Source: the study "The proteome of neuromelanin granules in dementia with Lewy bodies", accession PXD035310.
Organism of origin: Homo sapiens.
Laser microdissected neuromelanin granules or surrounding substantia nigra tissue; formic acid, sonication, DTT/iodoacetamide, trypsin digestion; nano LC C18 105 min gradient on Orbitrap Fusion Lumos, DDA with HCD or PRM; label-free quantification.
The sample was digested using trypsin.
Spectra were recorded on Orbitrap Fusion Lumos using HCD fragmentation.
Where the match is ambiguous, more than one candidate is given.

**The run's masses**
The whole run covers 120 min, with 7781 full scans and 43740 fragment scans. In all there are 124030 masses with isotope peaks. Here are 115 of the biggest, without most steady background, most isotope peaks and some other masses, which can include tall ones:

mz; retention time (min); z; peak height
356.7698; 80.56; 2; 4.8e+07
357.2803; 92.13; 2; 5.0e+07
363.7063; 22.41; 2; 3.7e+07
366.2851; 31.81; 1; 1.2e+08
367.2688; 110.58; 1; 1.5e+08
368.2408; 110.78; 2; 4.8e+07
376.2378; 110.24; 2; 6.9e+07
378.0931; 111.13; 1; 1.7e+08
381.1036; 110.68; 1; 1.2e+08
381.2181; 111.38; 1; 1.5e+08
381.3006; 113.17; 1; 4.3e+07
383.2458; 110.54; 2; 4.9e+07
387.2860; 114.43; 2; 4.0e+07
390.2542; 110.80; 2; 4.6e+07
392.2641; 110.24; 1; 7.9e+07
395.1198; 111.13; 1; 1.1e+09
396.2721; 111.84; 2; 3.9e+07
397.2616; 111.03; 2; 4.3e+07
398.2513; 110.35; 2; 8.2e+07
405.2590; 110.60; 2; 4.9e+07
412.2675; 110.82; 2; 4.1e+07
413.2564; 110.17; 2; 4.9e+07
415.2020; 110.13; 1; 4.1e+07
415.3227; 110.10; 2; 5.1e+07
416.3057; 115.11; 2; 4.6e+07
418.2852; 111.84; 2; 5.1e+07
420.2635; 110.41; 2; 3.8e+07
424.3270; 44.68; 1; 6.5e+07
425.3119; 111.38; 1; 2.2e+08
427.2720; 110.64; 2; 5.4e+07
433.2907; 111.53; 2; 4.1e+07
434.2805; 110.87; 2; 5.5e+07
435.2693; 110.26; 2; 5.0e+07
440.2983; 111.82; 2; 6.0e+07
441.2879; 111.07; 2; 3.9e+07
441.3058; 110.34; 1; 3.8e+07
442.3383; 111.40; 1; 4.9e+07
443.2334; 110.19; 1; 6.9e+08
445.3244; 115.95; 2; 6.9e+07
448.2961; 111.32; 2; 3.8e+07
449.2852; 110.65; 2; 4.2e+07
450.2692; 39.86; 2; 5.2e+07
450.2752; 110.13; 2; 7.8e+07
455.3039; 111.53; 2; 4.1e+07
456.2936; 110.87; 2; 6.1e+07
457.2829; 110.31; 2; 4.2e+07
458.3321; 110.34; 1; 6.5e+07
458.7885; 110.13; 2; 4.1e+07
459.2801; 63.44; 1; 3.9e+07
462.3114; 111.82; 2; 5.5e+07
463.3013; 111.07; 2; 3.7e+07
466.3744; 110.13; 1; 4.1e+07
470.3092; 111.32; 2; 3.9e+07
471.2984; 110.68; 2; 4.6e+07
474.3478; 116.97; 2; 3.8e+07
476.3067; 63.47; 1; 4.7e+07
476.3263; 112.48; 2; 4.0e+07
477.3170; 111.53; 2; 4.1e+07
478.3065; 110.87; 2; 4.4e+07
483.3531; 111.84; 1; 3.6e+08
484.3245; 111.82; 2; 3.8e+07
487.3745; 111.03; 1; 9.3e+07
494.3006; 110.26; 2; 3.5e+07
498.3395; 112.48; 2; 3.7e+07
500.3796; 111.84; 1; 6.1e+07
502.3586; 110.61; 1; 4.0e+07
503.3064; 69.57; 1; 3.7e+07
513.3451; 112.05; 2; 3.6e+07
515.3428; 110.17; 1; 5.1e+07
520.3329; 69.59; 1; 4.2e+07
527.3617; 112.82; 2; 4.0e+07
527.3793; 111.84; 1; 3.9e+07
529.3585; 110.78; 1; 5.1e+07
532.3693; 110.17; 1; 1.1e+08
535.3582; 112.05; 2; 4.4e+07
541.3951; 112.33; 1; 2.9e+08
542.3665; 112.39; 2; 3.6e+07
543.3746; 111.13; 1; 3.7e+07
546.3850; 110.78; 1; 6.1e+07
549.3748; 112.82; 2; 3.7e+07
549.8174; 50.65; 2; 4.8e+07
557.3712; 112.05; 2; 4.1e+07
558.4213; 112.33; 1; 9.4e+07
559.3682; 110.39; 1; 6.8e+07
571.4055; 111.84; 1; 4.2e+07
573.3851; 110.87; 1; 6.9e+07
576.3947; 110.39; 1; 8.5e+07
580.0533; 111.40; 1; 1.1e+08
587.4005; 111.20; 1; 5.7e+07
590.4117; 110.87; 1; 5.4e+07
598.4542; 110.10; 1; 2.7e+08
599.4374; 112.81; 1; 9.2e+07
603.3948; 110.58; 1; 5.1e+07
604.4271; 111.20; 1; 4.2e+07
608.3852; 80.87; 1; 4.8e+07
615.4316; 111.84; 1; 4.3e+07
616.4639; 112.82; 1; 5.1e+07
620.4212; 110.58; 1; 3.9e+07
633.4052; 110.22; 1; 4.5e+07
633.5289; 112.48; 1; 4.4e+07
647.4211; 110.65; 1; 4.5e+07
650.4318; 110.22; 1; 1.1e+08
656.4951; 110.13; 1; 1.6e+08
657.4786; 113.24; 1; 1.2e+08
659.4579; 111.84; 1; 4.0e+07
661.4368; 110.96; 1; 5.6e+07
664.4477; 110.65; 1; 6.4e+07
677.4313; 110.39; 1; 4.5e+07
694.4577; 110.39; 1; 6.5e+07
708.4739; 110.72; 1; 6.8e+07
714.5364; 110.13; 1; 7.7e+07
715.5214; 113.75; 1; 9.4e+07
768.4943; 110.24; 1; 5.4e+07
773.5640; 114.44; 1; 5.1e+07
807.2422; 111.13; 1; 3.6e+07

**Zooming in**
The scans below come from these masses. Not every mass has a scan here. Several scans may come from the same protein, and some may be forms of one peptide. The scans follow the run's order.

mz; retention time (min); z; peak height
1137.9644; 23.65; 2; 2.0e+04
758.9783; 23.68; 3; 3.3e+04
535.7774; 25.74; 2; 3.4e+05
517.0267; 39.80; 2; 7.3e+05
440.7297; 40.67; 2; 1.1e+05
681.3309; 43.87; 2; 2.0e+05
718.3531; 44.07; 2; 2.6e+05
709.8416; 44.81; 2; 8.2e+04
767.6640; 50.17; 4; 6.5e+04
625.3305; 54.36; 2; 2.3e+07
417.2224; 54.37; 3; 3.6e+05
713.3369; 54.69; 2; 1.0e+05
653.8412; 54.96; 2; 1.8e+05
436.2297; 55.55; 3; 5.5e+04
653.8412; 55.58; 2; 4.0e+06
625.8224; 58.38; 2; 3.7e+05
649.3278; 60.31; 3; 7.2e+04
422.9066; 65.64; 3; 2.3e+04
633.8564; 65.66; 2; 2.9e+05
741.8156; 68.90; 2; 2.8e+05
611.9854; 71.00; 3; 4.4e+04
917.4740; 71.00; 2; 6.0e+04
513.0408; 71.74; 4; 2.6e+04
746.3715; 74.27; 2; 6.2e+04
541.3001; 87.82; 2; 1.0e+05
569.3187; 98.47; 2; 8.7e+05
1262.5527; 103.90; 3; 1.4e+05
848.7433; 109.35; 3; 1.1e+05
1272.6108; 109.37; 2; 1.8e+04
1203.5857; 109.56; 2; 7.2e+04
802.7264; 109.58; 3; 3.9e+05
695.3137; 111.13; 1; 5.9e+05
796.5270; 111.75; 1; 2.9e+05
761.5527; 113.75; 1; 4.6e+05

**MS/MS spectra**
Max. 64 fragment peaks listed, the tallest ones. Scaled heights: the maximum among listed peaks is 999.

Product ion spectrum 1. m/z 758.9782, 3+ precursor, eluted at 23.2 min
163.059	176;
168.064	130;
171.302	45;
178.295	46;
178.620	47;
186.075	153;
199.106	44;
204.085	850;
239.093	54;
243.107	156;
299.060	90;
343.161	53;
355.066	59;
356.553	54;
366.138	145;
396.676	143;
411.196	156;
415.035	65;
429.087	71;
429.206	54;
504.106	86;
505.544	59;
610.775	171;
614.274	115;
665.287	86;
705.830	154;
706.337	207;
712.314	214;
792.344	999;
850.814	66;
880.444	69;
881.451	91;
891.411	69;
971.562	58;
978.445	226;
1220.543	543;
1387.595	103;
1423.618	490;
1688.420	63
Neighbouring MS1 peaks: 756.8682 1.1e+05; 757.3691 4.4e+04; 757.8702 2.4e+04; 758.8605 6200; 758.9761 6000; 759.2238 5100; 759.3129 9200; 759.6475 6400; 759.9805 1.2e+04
Interpreted peaks: y6 792.344; ox HexNAc 204.085; Y0 1220.543; Y1 1423.618; y8 978.445; Y1++ 712.314; Y0++ 610.775; b2 243.107; b4-H2O 411.196; ox HexNAc-H2O 186.075; ox HexHexNAc 366.138; y6++ 396.676; ox HexNAc-2H2O 168.064; y7 891.411; b4 429.206
Top hit: N[Glycan:HexNAc2Hex4]QSVPLSC[Carbamidomethyl]C[Carbamidomethyl]R
Chance of being right: 90%

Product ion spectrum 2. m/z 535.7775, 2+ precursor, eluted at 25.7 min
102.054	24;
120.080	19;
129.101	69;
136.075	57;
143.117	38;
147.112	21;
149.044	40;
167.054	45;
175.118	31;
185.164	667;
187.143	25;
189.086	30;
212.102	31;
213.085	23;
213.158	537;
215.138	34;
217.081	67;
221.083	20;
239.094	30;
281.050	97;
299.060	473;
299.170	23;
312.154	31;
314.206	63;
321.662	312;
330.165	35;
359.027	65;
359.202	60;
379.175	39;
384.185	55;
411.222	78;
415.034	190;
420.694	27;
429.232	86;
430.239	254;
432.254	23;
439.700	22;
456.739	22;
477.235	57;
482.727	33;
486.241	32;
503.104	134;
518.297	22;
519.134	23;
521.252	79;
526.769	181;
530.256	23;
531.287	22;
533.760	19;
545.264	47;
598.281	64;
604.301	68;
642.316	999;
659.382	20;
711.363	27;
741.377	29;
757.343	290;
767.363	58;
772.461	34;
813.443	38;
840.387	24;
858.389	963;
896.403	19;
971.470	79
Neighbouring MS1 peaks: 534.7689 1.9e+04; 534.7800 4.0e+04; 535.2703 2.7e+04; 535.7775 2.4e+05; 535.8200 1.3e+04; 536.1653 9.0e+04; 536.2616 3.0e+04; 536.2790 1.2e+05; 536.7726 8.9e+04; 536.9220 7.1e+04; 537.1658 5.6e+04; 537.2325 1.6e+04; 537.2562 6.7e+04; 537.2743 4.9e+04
Interpreted peaks: y6 642.316; y8 858.389; a2 185.164; b2 213.158; y6++ 321.662; y7 757.343; y4 430.239; parent-H2O++ 526.769; b4 429.232; y9 971.470; b4-H2O 411.222; int. TD 217.081; b3 314.206; y3 359.202; y9-H2O++ 477.235; y5 545.264; y7++ 379.175; int. LTD 330.165; int. LT 215.138; y9++ 486.241; int. LTD-H2O 312.154; y1 175.118; int. TD-CO 189.086; y8-H2O++ 420.694; int. LT-CO 187.143; y8-H2O 840.387; int. DP 213.085
Top hit: VLTDPDAPSR
Chance of being right: 99%

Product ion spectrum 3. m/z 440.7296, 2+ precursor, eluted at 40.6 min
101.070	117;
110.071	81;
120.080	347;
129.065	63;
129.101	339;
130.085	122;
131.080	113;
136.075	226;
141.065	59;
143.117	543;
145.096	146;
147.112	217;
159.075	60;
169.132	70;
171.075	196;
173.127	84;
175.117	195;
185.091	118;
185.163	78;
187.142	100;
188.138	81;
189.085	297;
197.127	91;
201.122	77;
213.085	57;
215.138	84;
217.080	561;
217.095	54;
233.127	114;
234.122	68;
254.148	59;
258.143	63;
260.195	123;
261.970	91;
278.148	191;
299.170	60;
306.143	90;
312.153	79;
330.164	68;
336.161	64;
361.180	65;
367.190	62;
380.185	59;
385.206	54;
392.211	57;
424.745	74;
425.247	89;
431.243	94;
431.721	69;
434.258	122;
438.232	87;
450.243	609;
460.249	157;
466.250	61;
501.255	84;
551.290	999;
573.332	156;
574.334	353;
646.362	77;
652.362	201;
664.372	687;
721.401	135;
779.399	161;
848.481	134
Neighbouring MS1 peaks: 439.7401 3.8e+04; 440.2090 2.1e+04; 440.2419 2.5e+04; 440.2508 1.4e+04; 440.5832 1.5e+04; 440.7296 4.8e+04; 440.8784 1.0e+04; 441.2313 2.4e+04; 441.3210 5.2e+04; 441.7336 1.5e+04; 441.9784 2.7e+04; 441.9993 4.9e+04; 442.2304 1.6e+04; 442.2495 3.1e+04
Interpreted peaks: y5 551.290; y6 664.372; y4 450.243; b2 217.080; imm(F) 120.080; a2 189.085; y1 175.117; y7 779.399; int. GA-CO 101.070; int. TG-CO 131.080; int. LT-CO 187.142; int. LT-H2O 197.127; int. LT 215.138; b3-H2O 312.153; y6-H2O 646.362; parent-H2O++ 431.721; b3 330.164; int. GA 129.065; int. TG 159.075; int. TG-H2O 141.065
Top hit: TDLTGAFR
Chance of being right: 99%

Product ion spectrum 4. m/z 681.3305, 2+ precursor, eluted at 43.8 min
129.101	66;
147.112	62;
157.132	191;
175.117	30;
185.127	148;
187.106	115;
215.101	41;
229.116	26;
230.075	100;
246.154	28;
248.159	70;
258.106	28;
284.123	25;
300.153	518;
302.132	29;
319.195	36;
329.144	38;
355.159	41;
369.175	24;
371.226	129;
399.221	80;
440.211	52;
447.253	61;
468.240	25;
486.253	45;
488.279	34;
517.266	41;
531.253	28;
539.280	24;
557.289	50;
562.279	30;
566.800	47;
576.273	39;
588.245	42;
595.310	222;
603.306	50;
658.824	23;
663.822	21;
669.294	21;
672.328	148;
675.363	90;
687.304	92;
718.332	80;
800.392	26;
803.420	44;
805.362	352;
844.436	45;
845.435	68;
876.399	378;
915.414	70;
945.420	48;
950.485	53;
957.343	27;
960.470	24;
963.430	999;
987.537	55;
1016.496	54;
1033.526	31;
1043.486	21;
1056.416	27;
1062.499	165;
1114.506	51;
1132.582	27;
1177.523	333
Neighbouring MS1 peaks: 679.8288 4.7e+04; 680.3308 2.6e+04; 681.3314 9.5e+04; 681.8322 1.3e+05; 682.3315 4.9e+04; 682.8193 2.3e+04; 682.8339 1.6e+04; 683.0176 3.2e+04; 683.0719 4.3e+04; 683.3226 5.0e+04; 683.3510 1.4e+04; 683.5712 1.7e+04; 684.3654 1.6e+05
Interpreted peaks: y9 963.430; b3 300.153; y8 876.399; y7 805.362; y11 1177.523; a2 157.132; y10 1062.499; b2 185.127; a4 371.226; int. VS 187.106; y6 718.332; b4 399.221; y5 603.306; b6 557.289; y9-H2O 945.420; b5 486.253; int. DV 215.101; y4 488.279; y1 175.117; int. DVS 302.132; y2 246.154; int. LD 229.116; int. DVS-H2O 284.123; b5-H2O 468.240; b6-H2O 539.280
Top hit: ALDVSASDDEIAR
Chance of being right: 99%

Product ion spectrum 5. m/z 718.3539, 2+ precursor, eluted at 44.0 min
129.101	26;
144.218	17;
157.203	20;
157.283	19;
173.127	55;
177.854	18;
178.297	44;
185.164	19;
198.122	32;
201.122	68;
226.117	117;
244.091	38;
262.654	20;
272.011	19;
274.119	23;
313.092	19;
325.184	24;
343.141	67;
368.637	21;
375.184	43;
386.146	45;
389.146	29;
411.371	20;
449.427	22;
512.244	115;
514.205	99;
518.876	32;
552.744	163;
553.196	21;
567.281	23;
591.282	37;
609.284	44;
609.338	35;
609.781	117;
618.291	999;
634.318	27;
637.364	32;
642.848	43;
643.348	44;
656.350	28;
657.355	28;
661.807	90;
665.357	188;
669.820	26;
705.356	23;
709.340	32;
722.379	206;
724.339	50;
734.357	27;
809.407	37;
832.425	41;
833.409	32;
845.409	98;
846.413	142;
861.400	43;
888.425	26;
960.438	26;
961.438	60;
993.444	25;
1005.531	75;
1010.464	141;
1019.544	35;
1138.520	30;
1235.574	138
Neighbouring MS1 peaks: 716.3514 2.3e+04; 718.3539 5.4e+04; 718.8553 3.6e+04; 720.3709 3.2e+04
Interpreted peaks: y10++ 618.291; y6 722.379; y8 1010.464; y10 1235.574; y10-NH3++ 609.781; int. PQ 226.117; y4 512.244; int. PQC[Carbamidomethyl]Q 514.205; y11++ 661.807; b2 201.122; a2 173.127; int. PQC[Carbamidomethyl]QPL 724.339; int. PQC[Carbamidomethyl] 386.146; y10-H2O++ 609.284; y3 375.184; y7-H2O 832.425; int. NE 244.091; int. PLHNE 591.282; int. PQ-CO 198.122; y7-NH3 833.409; parent-H2O++ 709.340; y9 1138.520; y8-NH3 993.444; y6-NH3 705.356
Top hit: LSPQC[Carbamidomethyl]QPLHNEL
Chance of being right: 99%

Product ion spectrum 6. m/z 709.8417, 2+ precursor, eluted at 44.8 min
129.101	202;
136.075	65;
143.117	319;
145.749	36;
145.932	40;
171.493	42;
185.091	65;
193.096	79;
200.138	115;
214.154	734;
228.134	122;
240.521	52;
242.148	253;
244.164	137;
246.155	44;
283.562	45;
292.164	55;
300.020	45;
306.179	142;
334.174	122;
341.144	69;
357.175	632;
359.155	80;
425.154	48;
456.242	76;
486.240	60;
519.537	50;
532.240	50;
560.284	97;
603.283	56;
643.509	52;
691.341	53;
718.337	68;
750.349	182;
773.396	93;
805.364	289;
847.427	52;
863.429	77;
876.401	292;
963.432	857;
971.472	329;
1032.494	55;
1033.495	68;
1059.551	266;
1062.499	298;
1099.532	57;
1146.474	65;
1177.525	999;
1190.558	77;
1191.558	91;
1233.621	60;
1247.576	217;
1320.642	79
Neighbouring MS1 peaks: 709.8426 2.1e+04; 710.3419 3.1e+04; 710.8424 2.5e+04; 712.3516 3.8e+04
Compared with scan 4, this peptide measures about 57.02 Da heavier. The peaks in common include that scan's y2, y6, y7, y8, y9, y10 and y11. Shifted by that mass: that scan's b2 to 242.148, b3 to 357.175, b4 to 456.242.
Interpreted peaks: y11 1177.525; y9 963.432; a2 214.154; b3 357.175; y10 1062.499; y8 876.401; y7 805.364; b2 242.148; b4 456.242; y6 718.337; y2 246.155
Top hit: [Carbamidomethyl]-ALDVSASDDEIAR
Chance of being right: 60%

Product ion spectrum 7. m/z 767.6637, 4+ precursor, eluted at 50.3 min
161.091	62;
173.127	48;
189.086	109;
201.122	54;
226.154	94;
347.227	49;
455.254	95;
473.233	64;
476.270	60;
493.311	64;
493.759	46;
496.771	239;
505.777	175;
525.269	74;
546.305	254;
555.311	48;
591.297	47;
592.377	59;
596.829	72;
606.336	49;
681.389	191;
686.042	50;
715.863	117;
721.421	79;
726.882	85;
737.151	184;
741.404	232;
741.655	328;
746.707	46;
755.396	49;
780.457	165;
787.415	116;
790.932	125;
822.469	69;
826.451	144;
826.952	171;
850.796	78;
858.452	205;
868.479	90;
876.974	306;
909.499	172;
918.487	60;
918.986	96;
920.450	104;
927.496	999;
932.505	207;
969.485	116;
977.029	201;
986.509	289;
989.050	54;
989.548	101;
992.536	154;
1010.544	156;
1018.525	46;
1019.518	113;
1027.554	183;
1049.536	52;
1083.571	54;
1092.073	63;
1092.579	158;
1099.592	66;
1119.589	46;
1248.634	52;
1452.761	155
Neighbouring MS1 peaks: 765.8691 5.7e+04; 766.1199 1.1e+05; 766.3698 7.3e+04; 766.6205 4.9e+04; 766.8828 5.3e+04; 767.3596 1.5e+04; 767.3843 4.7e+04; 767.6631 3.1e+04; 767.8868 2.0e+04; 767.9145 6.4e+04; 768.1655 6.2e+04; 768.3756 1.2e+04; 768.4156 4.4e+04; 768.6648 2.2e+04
Interpreted peaks: b11-H2O++ 546.305; b10-H2O++ 496.771; b18++ 932.505; b7 681.389; b10++ 505.777; b9 909.499; b8 780.457; b11-NH3 1092.579; b10 1010.544; b10-H2O 992.536; b23+++ 826.451; b2 189.086; b19++ isotope 989.548; b9++ 455.254; b17++ 868.479; b12-H2O++ 596.829; y8-H2O++ 473.233; int. PKPAV 493.311; a2 161.091; y4 476.270; int. PKPAVV 592.377; b19++ 989.050; y3 347.227; b11++ 555.311; y5 591.297
Top hit: TSPKPAVVETVTTAKPQQIQALM[Carbamidomethyl]DEVTK
Chance of being right: 35%

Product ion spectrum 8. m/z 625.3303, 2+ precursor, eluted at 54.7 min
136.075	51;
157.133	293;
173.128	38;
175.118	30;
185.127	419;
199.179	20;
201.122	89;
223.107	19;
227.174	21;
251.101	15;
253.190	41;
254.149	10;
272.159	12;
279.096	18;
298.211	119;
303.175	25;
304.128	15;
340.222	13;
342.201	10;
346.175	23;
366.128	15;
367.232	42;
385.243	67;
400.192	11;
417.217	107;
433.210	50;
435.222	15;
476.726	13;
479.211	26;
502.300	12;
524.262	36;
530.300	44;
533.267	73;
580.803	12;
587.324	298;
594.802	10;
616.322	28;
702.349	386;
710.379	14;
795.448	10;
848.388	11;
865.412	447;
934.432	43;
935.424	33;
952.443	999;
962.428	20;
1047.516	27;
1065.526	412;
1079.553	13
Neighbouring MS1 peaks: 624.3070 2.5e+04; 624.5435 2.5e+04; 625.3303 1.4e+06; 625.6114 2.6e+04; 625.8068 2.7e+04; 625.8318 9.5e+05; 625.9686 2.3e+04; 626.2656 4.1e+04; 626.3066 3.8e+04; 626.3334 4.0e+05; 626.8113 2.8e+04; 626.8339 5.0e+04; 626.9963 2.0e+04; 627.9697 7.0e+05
Interpreted peaks: y8 952.443; y7 865.412; b2 185.127; y9 1065.526; y6 702.349; y5 587.324; a2 157.133; b3 298.211; y3 417.217; int. LS 201.122; y9++ 533.267; b4 385.243; imm(Y) 136.075; y7++ 433.210; y4 530.300; y8-H2O 934.432; b4-H2O 367.232; int. LS-CO 173.128; y9-H2O++ 524.262; y8-NH3 935.424; y1 175.118; parent-H2O++ 616.322; y9-H2O 1047.516; int. LSYD 479.211; y2 303.175; int. LL 227.174; int. LL-CO 199.179; int. SY-CO 223.107; int. YD 279.096; int. SY 251.101; int. SYD 366.128; y8++ 476.726; y10-H2O++ 580.803; y7-NH3 848.388; y3-NH3 400.192
Top hit: ALLSYDGLNQR
Chance of being right: 99%

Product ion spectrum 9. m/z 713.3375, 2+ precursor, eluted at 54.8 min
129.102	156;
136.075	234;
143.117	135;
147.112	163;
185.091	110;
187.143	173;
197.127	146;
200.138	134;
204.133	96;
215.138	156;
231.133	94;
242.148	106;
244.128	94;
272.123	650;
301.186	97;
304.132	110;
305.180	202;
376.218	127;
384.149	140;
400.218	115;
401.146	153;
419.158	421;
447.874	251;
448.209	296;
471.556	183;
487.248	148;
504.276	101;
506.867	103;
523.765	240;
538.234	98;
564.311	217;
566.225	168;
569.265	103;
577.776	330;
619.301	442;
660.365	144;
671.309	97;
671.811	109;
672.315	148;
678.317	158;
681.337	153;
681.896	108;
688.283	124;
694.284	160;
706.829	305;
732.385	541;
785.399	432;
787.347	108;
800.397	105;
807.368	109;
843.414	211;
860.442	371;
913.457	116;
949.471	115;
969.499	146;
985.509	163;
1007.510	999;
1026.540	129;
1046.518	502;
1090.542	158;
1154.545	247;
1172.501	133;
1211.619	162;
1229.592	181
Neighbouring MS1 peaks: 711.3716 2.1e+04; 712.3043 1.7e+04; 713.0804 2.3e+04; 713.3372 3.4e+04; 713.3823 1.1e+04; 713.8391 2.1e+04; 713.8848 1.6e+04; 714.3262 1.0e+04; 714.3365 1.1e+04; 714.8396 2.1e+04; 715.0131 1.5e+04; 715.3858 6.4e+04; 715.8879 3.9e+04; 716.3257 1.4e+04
Interpreted peaks: nothing assigned
Top hit: unassigned

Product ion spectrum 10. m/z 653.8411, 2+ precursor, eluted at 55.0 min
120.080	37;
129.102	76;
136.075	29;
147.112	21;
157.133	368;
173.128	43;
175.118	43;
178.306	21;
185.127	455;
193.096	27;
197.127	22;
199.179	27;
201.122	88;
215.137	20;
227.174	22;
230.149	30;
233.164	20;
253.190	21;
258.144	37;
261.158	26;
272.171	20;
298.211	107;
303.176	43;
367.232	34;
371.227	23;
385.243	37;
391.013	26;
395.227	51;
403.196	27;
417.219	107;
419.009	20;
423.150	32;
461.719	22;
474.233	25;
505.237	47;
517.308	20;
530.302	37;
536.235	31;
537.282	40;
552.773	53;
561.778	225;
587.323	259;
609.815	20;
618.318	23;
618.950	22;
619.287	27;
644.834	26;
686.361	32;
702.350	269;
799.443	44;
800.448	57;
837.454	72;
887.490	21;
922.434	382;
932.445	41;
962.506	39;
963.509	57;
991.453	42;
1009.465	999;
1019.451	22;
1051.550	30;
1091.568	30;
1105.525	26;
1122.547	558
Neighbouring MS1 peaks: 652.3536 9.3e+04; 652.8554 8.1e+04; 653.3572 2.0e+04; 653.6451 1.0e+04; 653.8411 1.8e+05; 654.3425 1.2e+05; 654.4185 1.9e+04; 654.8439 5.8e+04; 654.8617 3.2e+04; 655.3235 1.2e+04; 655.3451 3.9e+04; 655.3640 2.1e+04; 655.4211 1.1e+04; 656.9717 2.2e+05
Interpreted peaks: nothing assigned
Top hit: no confident match

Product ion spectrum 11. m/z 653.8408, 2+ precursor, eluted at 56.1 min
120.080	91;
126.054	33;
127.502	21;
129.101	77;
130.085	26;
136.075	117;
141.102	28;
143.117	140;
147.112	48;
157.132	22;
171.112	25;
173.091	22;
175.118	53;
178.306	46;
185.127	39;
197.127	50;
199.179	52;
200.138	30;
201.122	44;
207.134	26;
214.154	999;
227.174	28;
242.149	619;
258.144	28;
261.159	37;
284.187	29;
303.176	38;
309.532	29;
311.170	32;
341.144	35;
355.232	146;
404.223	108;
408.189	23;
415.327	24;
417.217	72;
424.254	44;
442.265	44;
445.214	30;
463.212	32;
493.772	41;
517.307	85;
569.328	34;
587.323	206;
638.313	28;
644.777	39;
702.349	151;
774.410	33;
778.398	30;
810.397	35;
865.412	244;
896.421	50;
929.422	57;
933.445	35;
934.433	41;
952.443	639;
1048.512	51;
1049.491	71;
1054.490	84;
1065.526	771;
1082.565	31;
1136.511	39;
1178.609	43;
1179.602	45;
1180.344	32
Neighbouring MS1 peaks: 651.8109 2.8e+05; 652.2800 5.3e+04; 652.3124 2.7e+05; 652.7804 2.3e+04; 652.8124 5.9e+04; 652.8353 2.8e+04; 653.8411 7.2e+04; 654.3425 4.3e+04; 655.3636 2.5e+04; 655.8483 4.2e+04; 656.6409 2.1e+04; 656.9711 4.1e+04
Relative to scan 8, this peptide measures about 57.02 Da heavier. The peaks in common include scan 8's y1, y2, y3, y5, y6, y7, y8 and y9. Moved by the same mass: scan 8's b2 to 242.149, b3 to 355.232, b4 to 442.265.
Interpreted peaks: a2 214.154; y9 1065.526; y8 952.443; b2 242.149; y7 865.412; y5 587.323; y6 702.349; b3 355.232; int. GL-CO 143.117; imm(Y) 136.075; y3 417.217; y1 175.118; int. LL-CO 199.179; int. LS 201.122; b4-H2O 424.254; b4 442.265; y10 1178.609; y8-H2O 934.433; y2 303.176; int. LL 227.174; int. GL 171.112
Top hit: [Carbamidomethyl]-ALLSYDGLNQR
Chance of being right: 85%

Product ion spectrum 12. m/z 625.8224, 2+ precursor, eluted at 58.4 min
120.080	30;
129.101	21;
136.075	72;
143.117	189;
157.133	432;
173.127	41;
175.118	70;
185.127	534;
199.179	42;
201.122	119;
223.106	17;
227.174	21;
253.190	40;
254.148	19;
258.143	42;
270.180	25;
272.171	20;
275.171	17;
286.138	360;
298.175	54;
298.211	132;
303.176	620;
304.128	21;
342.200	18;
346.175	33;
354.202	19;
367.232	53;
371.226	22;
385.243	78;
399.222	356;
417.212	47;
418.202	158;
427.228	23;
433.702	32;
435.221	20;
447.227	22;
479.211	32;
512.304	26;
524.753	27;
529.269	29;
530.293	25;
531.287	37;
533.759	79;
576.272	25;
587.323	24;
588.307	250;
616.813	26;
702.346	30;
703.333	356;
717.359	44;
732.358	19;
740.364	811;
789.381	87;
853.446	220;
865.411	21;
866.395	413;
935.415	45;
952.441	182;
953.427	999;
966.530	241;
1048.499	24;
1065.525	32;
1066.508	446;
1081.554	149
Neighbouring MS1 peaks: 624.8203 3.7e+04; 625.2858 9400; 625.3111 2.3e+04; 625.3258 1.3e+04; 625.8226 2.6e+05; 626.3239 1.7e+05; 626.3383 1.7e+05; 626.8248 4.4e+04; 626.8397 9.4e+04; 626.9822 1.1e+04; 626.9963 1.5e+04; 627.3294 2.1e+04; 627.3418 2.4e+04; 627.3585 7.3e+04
Compared with scan 8, the neutral mass is about 0.98 Da heavier. Shared peaks include that scan's b2, b3, b4, y1 and y2. Shifted by that mass: that scan's y3 to 418.202, y4 to 531.287, y5 to 588.307, y6 to 703.333, y7 to 866.395.
Interpreted peaks: y8 953.427; y2 303.176; b2 185.127; y9 1066.508; a2 157.133; y7 866.395; int. DGL 286.138; y6 703.333; y5 588.307; y3 418.202; b3 298.211; int. LS 201.122; y9++ 533.759; b4 385.243; imm(Y) 136.075; y1 175.118; b4-H2O 367.232; y8-H2O 935.415; int. LL-CO 199.179; int. LS-CO 173.127; y4 531.287; int. LSYD 479.211; y7++ 433.702; b7-H2O 702.346; y9-H2O++ 524.753; parent-H2O++ 616.813; b5-H2O 530.293; y9-H2O 1048.499; int. LL 227.174
Top hit: ALLSYDGLN[Deamidated]QR
Chance of being right: 98%

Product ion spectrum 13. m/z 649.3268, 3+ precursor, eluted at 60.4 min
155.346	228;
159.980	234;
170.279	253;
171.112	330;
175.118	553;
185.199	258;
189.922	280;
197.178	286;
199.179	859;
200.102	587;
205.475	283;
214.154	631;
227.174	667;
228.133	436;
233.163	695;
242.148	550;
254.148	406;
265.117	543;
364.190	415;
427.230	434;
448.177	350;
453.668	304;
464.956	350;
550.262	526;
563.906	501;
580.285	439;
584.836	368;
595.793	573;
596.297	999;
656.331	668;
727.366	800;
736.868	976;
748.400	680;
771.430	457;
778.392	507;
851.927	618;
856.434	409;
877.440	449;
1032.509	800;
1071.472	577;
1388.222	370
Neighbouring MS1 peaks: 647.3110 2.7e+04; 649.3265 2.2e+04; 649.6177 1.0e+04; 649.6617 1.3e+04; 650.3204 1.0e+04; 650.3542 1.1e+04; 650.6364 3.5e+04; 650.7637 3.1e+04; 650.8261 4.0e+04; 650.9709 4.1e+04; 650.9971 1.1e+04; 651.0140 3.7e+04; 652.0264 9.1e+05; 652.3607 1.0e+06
Interpreted peaks: b6 727.366; y6 748.400; b5 656.331; y1 175.118; y4 550.262; y7 877.440; b3 427.230; b1 171.112
Top hit: [Carbamidomethyl]-LQQTQAQVDEVVDIM[Oxidation]R
Chance of being right: 75%

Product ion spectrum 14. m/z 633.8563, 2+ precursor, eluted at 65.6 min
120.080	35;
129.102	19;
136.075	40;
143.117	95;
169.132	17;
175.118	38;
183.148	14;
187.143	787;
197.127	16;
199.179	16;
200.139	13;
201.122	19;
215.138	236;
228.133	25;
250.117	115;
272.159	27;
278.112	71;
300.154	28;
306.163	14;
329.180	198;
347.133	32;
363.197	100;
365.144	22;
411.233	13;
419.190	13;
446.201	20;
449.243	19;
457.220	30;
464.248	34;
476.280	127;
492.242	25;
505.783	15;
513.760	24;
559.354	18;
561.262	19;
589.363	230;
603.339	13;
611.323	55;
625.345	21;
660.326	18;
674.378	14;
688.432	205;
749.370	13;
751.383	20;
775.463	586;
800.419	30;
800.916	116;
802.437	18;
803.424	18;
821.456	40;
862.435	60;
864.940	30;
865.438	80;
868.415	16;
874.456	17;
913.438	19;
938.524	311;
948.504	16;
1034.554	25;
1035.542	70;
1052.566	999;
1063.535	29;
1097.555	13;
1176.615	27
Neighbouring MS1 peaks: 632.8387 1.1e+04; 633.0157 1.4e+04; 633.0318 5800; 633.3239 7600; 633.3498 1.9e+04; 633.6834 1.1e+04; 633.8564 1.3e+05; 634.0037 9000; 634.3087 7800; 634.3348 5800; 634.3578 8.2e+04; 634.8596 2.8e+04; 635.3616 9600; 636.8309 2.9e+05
Interpreted peaks: y9 1052.566; a2 187.143; y7 775.463; y8 938.524; b2 215.138; y5 589.363; y6 688.432; b3 329.180; y4 476.280; int. NY-CO 250.117; y3 363.197; int. NY 278.112; y9-NH3 1035.542; imm(Y) 136.075; y1 175.118; a4 464.248; int. NYS-H2O 347.133; y9-H2O 1034.554; int. IN 228.133; b4 492.242; int. NYS 365.144; parent-NH3++ 625.345; int. LS 201.122; b5-H2O 561.262; b6-H2O 660.326; b2-H2O 197.127; int. IN-CO 200.139
Top hit: TINYSVILSTR
Chance of being right: 99%

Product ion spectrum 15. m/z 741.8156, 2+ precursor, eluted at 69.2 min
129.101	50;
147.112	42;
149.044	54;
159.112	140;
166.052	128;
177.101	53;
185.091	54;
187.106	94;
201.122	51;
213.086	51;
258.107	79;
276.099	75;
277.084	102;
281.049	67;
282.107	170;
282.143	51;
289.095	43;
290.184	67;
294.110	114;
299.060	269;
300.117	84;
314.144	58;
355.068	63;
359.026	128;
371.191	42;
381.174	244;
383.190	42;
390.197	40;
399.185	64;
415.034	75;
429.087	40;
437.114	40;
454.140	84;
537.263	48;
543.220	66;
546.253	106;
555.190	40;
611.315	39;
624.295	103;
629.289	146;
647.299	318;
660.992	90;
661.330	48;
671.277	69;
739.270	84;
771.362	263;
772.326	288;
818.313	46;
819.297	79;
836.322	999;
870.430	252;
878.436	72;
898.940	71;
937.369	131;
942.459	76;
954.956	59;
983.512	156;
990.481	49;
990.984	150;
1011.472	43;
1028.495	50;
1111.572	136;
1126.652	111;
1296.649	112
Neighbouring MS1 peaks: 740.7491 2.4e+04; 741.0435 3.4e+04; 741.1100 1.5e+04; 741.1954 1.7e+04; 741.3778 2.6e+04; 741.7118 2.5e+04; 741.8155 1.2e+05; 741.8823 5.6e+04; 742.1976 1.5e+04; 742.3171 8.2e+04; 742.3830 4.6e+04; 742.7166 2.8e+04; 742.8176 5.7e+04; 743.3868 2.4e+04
Interpreted peaks: y7 836.322; b6 647.299; y7-CH4SO 772.326; b4-H2O 381.174; b3-H2O 282.107; b6-H2O 629.289; int. SV-CO 159.112; y8 937.369; y1 166.052; y2 294.110; b5 546.253; y2-NH3 277.084; int. SV 187.106; y3 454.140; y6 739.270; b3 300.117; y7-NH3 819.297; y2-H2O 276.099; int. PPSTC[Carbamidomethyl]Q 671.277; int. PPSTC[Carbamidomethyl] 543.220; b4 399.185; a2 185.091; int. PPS 282.143; b2 213.086; y7-H2O 818.313; int. C[Carbamidomethyl]Q 289.095; b10-H2O 1011.472; a4 371.191; int. TPPS 383.190; y3-NH3 437.114; y4 555.190
Top hit: DPSVFTPPSTC[Carbamidomethyl]QM[Oxidation]
Chance of being right: 99%

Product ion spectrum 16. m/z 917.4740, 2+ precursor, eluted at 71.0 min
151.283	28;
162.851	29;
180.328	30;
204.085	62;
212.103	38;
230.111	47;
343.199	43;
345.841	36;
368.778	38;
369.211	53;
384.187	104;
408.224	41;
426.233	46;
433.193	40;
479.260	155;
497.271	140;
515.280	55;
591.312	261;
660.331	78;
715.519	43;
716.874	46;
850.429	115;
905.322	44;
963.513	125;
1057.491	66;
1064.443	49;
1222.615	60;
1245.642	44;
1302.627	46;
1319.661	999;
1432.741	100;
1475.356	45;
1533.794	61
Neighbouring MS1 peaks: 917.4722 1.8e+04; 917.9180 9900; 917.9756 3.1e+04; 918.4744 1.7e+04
Interpreted peaks: y12 1319.661; y5 591.312; b6-H2O 497.271; y9 963.513; y8 850.429; b5-H2O 384.187; y13 1432.741; y12++ 660.331; y14 1533.794; y11 1222.615; b6 515.280; b3 230.111; y13++ 716.874; y12-NH3 1302.627; b3-H2O 212.103
Top hit: GATATLPC[Carbamidomethyl]VLGTTPPSYK
Chance of being right: 90%

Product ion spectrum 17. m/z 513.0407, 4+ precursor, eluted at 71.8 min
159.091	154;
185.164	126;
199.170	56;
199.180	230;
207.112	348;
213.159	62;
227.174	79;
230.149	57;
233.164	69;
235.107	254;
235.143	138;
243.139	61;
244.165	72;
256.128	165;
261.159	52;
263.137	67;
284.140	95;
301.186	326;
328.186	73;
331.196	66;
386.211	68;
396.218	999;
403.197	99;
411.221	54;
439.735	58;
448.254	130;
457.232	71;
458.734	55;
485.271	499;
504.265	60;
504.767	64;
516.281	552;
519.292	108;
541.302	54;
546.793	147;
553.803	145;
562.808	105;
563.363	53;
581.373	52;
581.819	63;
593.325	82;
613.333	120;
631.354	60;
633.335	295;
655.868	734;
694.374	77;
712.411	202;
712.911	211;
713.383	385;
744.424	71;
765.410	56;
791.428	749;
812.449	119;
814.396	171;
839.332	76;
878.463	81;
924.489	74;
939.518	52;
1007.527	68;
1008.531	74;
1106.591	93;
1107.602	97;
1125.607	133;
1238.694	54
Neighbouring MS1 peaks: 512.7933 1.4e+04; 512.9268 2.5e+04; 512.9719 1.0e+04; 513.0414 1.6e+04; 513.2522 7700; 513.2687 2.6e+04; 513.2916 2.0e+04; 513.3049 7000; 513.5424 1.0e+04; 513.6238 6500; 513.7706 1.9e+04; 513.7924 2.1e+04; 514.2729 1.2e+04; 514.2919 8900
Interpreted peaks: nothing assigned
Top hit: none found

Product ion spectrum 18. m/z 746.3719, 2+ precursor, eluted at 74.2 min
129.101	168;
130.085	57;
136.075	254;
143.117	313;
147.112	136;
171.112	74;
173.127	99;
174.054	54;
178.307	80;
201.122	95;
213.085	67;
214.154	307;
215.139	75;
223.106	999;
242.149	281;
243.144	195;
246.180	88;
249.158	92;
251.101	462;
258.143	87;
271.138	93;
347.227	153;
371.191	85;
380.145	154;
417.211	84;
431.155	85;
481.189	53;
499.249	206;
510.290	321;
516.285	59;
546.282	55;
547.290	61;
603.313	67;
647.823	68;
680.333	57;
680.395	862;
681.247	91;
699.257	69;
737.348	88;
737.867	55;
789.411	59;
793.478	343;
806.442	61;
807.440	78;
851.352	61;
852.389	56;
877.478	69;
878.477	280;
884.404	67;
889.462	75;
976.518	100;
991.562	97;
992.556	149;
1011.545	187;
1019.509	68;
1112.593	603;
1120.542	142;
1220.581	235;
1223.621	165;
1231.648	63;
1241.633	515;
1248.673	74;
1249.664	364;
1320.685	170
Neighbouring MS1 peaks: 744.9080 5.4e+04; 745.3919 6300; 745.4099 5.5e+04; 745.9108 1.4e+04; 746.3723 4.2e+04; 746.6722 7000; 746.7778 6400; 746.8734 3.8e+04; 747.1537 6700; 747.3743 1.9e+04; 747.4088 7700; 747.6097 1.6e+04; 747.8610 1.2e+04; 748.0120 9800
Interpreted peaks: a2 223.106; y6 680.395; y9 1112.593; y10 1241.633; b2 251.101; y7 793.478; y4 510.290; int. IG-CO 143.117; imm(Y) 136.075; y8 1011.545; y1-H2O 129.101; y10-H2O 1223.621; b3 380.145; y3 347.227; y1 147.112; int. TV-CO 173.127; int. TV 201.122; b5-H2O 681.247; y2 246.180; int. IG 171.112; b5 699.257; b7-H2O 851.352; y1-NH3 130.085; b4 481.189
Top hit: SYETW[Dioxidation]IGIYTVK
Chance of being right: 90%

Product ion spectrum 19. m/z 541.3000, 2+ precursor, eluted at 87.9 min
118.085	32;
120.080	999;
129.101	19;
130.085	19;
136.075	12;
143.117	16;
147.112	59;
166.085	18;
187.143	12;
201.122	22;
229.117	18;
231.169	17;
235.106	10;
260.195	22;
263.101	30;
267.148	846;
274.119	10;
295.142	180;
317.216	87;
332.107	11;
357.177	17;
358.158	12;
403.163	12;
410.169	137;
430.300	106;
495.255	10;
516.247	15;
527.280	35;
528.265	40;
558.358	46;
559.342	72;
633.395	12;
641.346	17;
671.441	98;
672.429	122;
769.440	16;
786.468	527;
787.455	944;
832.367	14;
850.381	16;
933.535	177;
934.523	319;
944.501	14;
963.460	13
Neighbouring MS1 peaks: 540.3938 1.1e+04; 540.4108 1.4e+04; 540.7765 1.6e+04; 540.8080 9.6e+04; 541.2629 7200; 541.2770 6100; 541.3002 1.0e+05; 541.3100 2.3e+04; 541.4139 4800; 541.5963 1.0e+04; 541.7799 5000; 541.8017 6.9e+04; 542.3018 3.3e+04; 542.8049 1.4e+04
Interpreted peaks: imm(F) 120.080; y7 787.455; a2 267.148; y8 934.523; b2 295.142; b3 410.169; y6 672.429; y4 430.300; y3 317.216; y5 559.342; y1 147.112; int. FD 263.101; y2 260.195; int. DI-CO 201.122; y1-NH3 130.085; y1-H2O 129.101; int. DI 229.117; y7-H2O 769.440; int. DIQ[Deamidated] 358.158; int. FD-CO 235.106
Top hit: FFDIQ[Deamidated]LGIK
Chance of being right: 98%

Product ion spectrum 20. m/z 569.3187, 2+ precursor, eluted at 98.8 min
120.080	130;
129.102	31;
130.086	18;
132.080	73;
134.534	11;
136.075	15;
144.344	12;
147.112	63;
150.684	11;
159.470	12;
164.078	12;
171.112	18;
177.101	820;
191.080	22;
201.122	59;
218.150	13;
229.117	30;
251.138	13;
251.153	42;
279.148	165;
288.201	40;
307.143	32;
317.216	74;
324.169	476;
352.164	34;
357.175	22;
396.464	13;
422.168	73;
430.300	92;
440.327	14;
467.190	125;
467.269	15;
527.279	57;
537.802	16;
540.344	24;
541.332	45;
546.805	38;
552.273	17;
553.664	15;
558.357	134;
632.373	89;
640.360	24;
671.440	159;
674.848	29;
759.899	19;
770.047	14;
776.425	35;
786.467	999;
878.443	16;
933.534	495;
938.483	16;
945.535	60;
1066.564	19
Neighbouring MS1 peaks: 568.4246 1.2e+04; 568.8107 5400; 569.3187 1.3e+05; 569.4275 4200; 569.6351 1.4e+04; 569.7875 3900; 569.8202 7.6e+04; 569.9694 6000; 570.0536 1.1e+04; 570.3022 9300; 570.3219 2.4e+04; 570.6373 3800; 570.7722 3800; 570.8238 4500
Relative to scan 19, this peptide measures about 56.04 Da heavier. The peaks in common include that scan's y1, y3 and y4.
Interpreted peaks: y7 786.467; a1 177.101; y8 933.534; a2 324.169; y6 671.440; y5 558.357; imm(F) 120.080; b3 467.190; y4 430.300; y3 317.216; y1 147.112; int. DI-CO 201.122; y5-NH3 541.332; b2 352.164; y1-H2O 129.102; int. DI 229.117; int. DIQ 357.175; y1-NH3 130.086; int. LG 171.112; b7 878.443; y8++ 467.269
Top hit: [Carbamidomethyl]-FFDIQLGIK
Chance of being right: 85%

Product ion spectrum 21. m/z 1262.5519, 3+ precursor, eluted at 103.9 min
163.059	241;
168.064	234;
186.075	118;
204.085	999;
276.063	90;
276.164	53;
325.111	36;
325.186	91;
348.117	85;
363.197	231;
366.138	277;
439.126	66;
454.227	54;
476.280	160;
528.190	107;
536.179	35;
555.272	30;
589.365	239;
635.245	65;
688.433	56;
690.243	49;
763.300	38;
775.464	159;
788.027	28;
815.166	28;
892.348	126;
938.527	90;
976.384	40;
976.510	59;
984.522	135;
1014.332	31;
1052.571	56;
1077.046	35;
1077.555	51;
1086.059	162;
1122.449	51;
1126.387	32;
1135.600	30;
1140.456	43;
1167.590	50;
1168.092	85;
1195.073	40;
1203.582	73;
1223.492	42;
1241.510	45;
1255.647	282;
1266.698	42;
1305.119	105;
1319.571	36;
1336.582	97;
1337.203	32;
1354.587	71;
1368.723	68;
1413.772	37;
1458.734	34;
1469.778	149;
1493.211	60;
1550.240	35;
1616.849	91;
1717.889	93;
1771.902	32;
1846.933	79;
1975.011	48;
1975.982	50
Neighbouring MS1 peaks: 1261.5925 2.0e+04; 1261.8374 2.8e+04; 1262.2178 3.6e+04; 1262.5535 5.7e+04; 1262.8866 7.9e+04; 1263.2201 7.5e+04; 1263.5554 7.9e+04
Interpreted peaks: ox HexNAc 204.085; ox HexHexNAc 366.138; y5 589.365; ox HexNAc-2H2O 168.064; y3 363.197; y4 476.280; y7 775.464; y17++ 984.522; b7 892.348; ox HexNAc-H2O 186.075; ox Hex2HexNAc 528.190; Y1++ 1305.119; b11-H2O 1336.582; int. PVQ 325.186; b2 276.063; y8 938.527; Y0++ 1203.582; b11 1354.587; b3 439.126; b5 635.245; y6 688.433; y9 1052.571; int. PVQE 454.227; y2 276.164; b9-H2O 1122.449; b10 1241.510; b9 1140.456; y11 1266.698; b10-H2O 1223.492; b6 763.300; y12 1413.772; b4 536.179; y15 1771.902; int. PVQET 555.272
Top hit: DC[Carbamidomethyl]YPVQETFTIN[Glycan:HexNAc2Hex6]YSVILSTR selected as M+1
Chance of being right: 90%

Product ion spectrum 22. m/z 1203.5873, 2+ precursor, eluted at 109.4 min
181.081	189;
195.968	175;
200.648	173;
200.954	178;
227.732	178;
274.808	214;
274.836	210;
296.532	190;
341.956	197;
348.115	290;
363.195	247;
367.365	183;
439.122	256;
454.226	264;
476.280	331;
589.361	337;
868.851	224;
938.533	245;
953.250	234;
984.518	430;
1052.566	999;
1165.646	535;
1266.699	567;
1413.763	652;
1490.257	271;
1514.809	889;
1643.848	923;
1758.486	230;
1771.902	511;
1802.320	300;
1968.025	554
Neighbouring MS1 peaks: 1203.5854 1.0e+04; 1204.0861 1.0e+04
Relative to scan 14, the neutral mass is about 1139.46 Da heavier. Shared peaks include scan 14's y3, y4, y5, y8 and y9.
Interpreted peaks: y9 1052.566; y14 1643.848; y13 1514.809; y12 1413.763; y11 1266.699; y17 1968.025; y10 1165.646; y15 1771.902; y17++ 984.518; y5 589.361; y4 476.280; int. PVQE 454.226; b3 439.122; y3 363.195; y8 938.533
Top hit: DC[Carbamidomethyl]YPVQETFTINYSVILSTR
Chance of being right: 99%

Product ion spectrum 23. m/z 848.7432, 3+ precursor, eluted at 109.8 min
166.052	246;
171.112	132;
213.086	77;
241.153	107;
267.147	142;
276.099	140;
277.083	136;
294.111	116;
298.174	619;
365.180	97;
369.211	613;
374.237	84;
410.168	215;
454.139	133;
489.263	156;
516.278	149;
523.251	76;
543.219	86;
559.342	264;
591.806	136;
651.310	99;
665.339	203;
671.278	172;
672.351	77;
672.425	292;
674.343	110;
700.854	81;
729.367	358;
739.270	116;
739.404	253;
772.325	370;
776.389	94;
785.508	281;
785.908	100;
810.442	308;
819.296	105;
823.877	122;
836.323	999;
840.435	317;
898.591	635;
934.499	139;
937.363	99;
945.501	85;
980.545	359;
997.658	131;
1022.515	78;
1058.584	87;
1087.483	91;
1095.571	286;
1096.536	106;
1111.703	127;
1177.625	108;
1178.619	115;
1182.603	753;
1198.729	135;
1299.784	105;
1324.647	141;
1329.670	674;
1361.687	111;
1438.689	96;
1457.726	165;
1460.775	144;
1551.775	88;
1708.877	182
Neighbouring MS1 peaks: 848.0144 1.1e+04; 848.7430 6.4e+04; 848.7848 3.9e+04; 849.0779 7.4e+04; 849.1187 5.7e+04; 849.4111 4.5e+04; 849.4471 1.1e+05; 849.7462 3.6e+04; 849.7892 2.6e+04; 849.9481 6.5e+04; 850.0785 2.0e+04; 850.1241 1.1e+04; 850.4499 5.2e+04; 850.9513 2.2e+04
Compared with scan 15, the neutral mass is about 1061.59 Da heavier. The peaks in common include that scan's y1, y2, y3, y6, y7 and y8. Moved by the same mass: that scan's b3 to 1361.687 (b12 here), b4 to 1460.775 (b13 here), b6 to 1708.877 (b15 here).
Interpreted peaks: y7 836.323; y7-CH4SO 772.325; y1 166.052; b3 410.168; b15 1708.877; int. PPSTC[Carbamidomethyl]Q 671.278; b13 1460.775; a2 267.147; y2-H2O 276.099; b8 934.499; y2-NH3 277.083; y3 454.139; y6 739.270; y2 294.111; b10 isotope 1178.619; b12 1361.687; b10 1177.625; y7-NH3 819.296; b5 651.310; y8 937.363; int. PPSTC[Carbamidomethyl] 543.219; b12-H2O++ 672.351; b4 523.251
Top hit: FFDIQLGIKDPSVFTPPSTC[Carbamidomethyl]QM[Oxidation]
Chance of being right: 99%

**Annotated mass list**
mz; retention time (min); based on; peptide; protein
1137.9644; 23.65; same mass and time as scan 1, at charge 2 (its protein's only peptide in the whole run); N[Glycan:HexNAc2Hex4]QSVPLSC[Carbamidomethyl]C[Carbamidomethyl]R; TSPAN3 (rests on one peptide)
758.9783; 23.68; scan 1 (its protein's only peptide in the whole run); N[Glycan:HexNAc2Hex4]QSVPLSC[Carbamidomethyl]C[Carbamidomethyl]R; TSPAN3 (rests on one peptide)
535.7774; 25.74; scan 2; VLTDPDAPSR; PEBP1
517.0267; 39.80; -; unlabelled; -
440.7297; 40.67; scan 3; TDLTGAFR; DDC
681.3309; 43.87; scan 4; ALDVSASDDEIAR; APEH
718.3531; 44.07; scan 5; LSPQC[Carbamidomethyl]QPLHNEL; SGSH
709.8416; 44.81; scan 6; [Carbamidomethyl]-ALDVSASDDEIAR (uncertain); APEH, if the peptide is right
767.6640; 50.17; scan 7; TSPKPAVVETVTTAKPQQIQALM[Carbamidomethyl]DEVTK (only a guess); MARS1, if the peptide is right
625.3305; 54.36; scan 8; ALLSYDGLNQR; EPDR1
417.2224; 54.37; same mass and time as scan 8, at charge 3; ALLSYDGLNQR; EPDR1
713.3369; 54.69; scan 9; unlabelled; -
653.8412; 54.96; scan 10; unlabelled; -
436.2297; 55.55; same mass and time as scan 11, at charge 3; [Carbamidomethyl]-ALLSYDGLNQR; EPDR1
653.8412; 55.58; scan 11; [Carbamidomethyl]-ALLSYDGLNQR; EPDR1
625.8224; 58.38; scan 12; ALLSYDGLN[Deamidated]QR; EPDR1
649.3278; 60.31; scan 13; [Carbamidomethyl]-LQQTQAQVDEVVDIM[Oxidation]R (uncertain); VAMP2, if the peptide is right
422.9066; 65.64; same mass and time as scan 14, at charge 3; TINYSVILSTR; EPDR1
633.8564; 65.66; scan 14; TINYSVILSTR; EPDR1
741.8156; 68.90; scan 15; DPSVFTPPSTC[Carbamidomethyl]QM[Oxidation]; EPDR1
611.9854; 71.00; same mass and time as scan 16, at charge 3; GATATLPC[Carbamidomethyl]VLGTTPPSYK; HAPLN2
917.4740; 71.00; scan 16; GATATLPC[Carbamidomethyl]VLGTTPPSYK; HAPLN2
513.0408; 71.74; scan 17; unlabelled; -
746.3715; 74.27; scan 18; SYETW[Dioxidation]IGIYTVK; EPDR1
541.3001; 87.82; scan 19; FFDIQ[Deamidated]LGIK; EPDR1
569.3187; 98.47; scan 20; [Carbamidomethyl]-FFDIQLGIK; EPDR1
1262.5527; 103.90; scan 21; DC[Carbamidomethyl]YPVQETFTIN[Glycan:HexNAc2Hex6]YSVILSTR selected as M+1; EPDR1
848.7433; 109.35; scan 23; FFDIQLGIKDPSVFTPPSTC[Carbamidomethyl]QM[Oxidation]; EPDR1
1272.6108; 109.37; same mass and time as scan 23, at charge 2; FFDIQLGIKDPSVFTPPSTC[Carbamidomethyl]QM[Oxidation]; EPDR1
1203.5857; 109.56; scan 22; DC[Carbamidomethyl]YPVQETFTINYSVILSTR; EPDR1
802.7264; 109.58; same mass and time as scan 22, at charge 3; DC[Carbamidomethyl]YPVQETFTINYSVILSTR; EPDR1
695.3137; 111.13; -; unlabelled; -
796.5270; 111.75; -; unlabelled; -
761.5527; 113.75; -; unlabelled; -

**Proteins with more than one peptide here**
- Scans 8, 11, 12, 14, 15, 18, 19, 20, 21, 22 and 23: 7 peptides of Mammalian ependymin-related protein 1 (EPDR1, Q9UM22). These scans cover residues 65-75 and 159-212 of its 224 residues.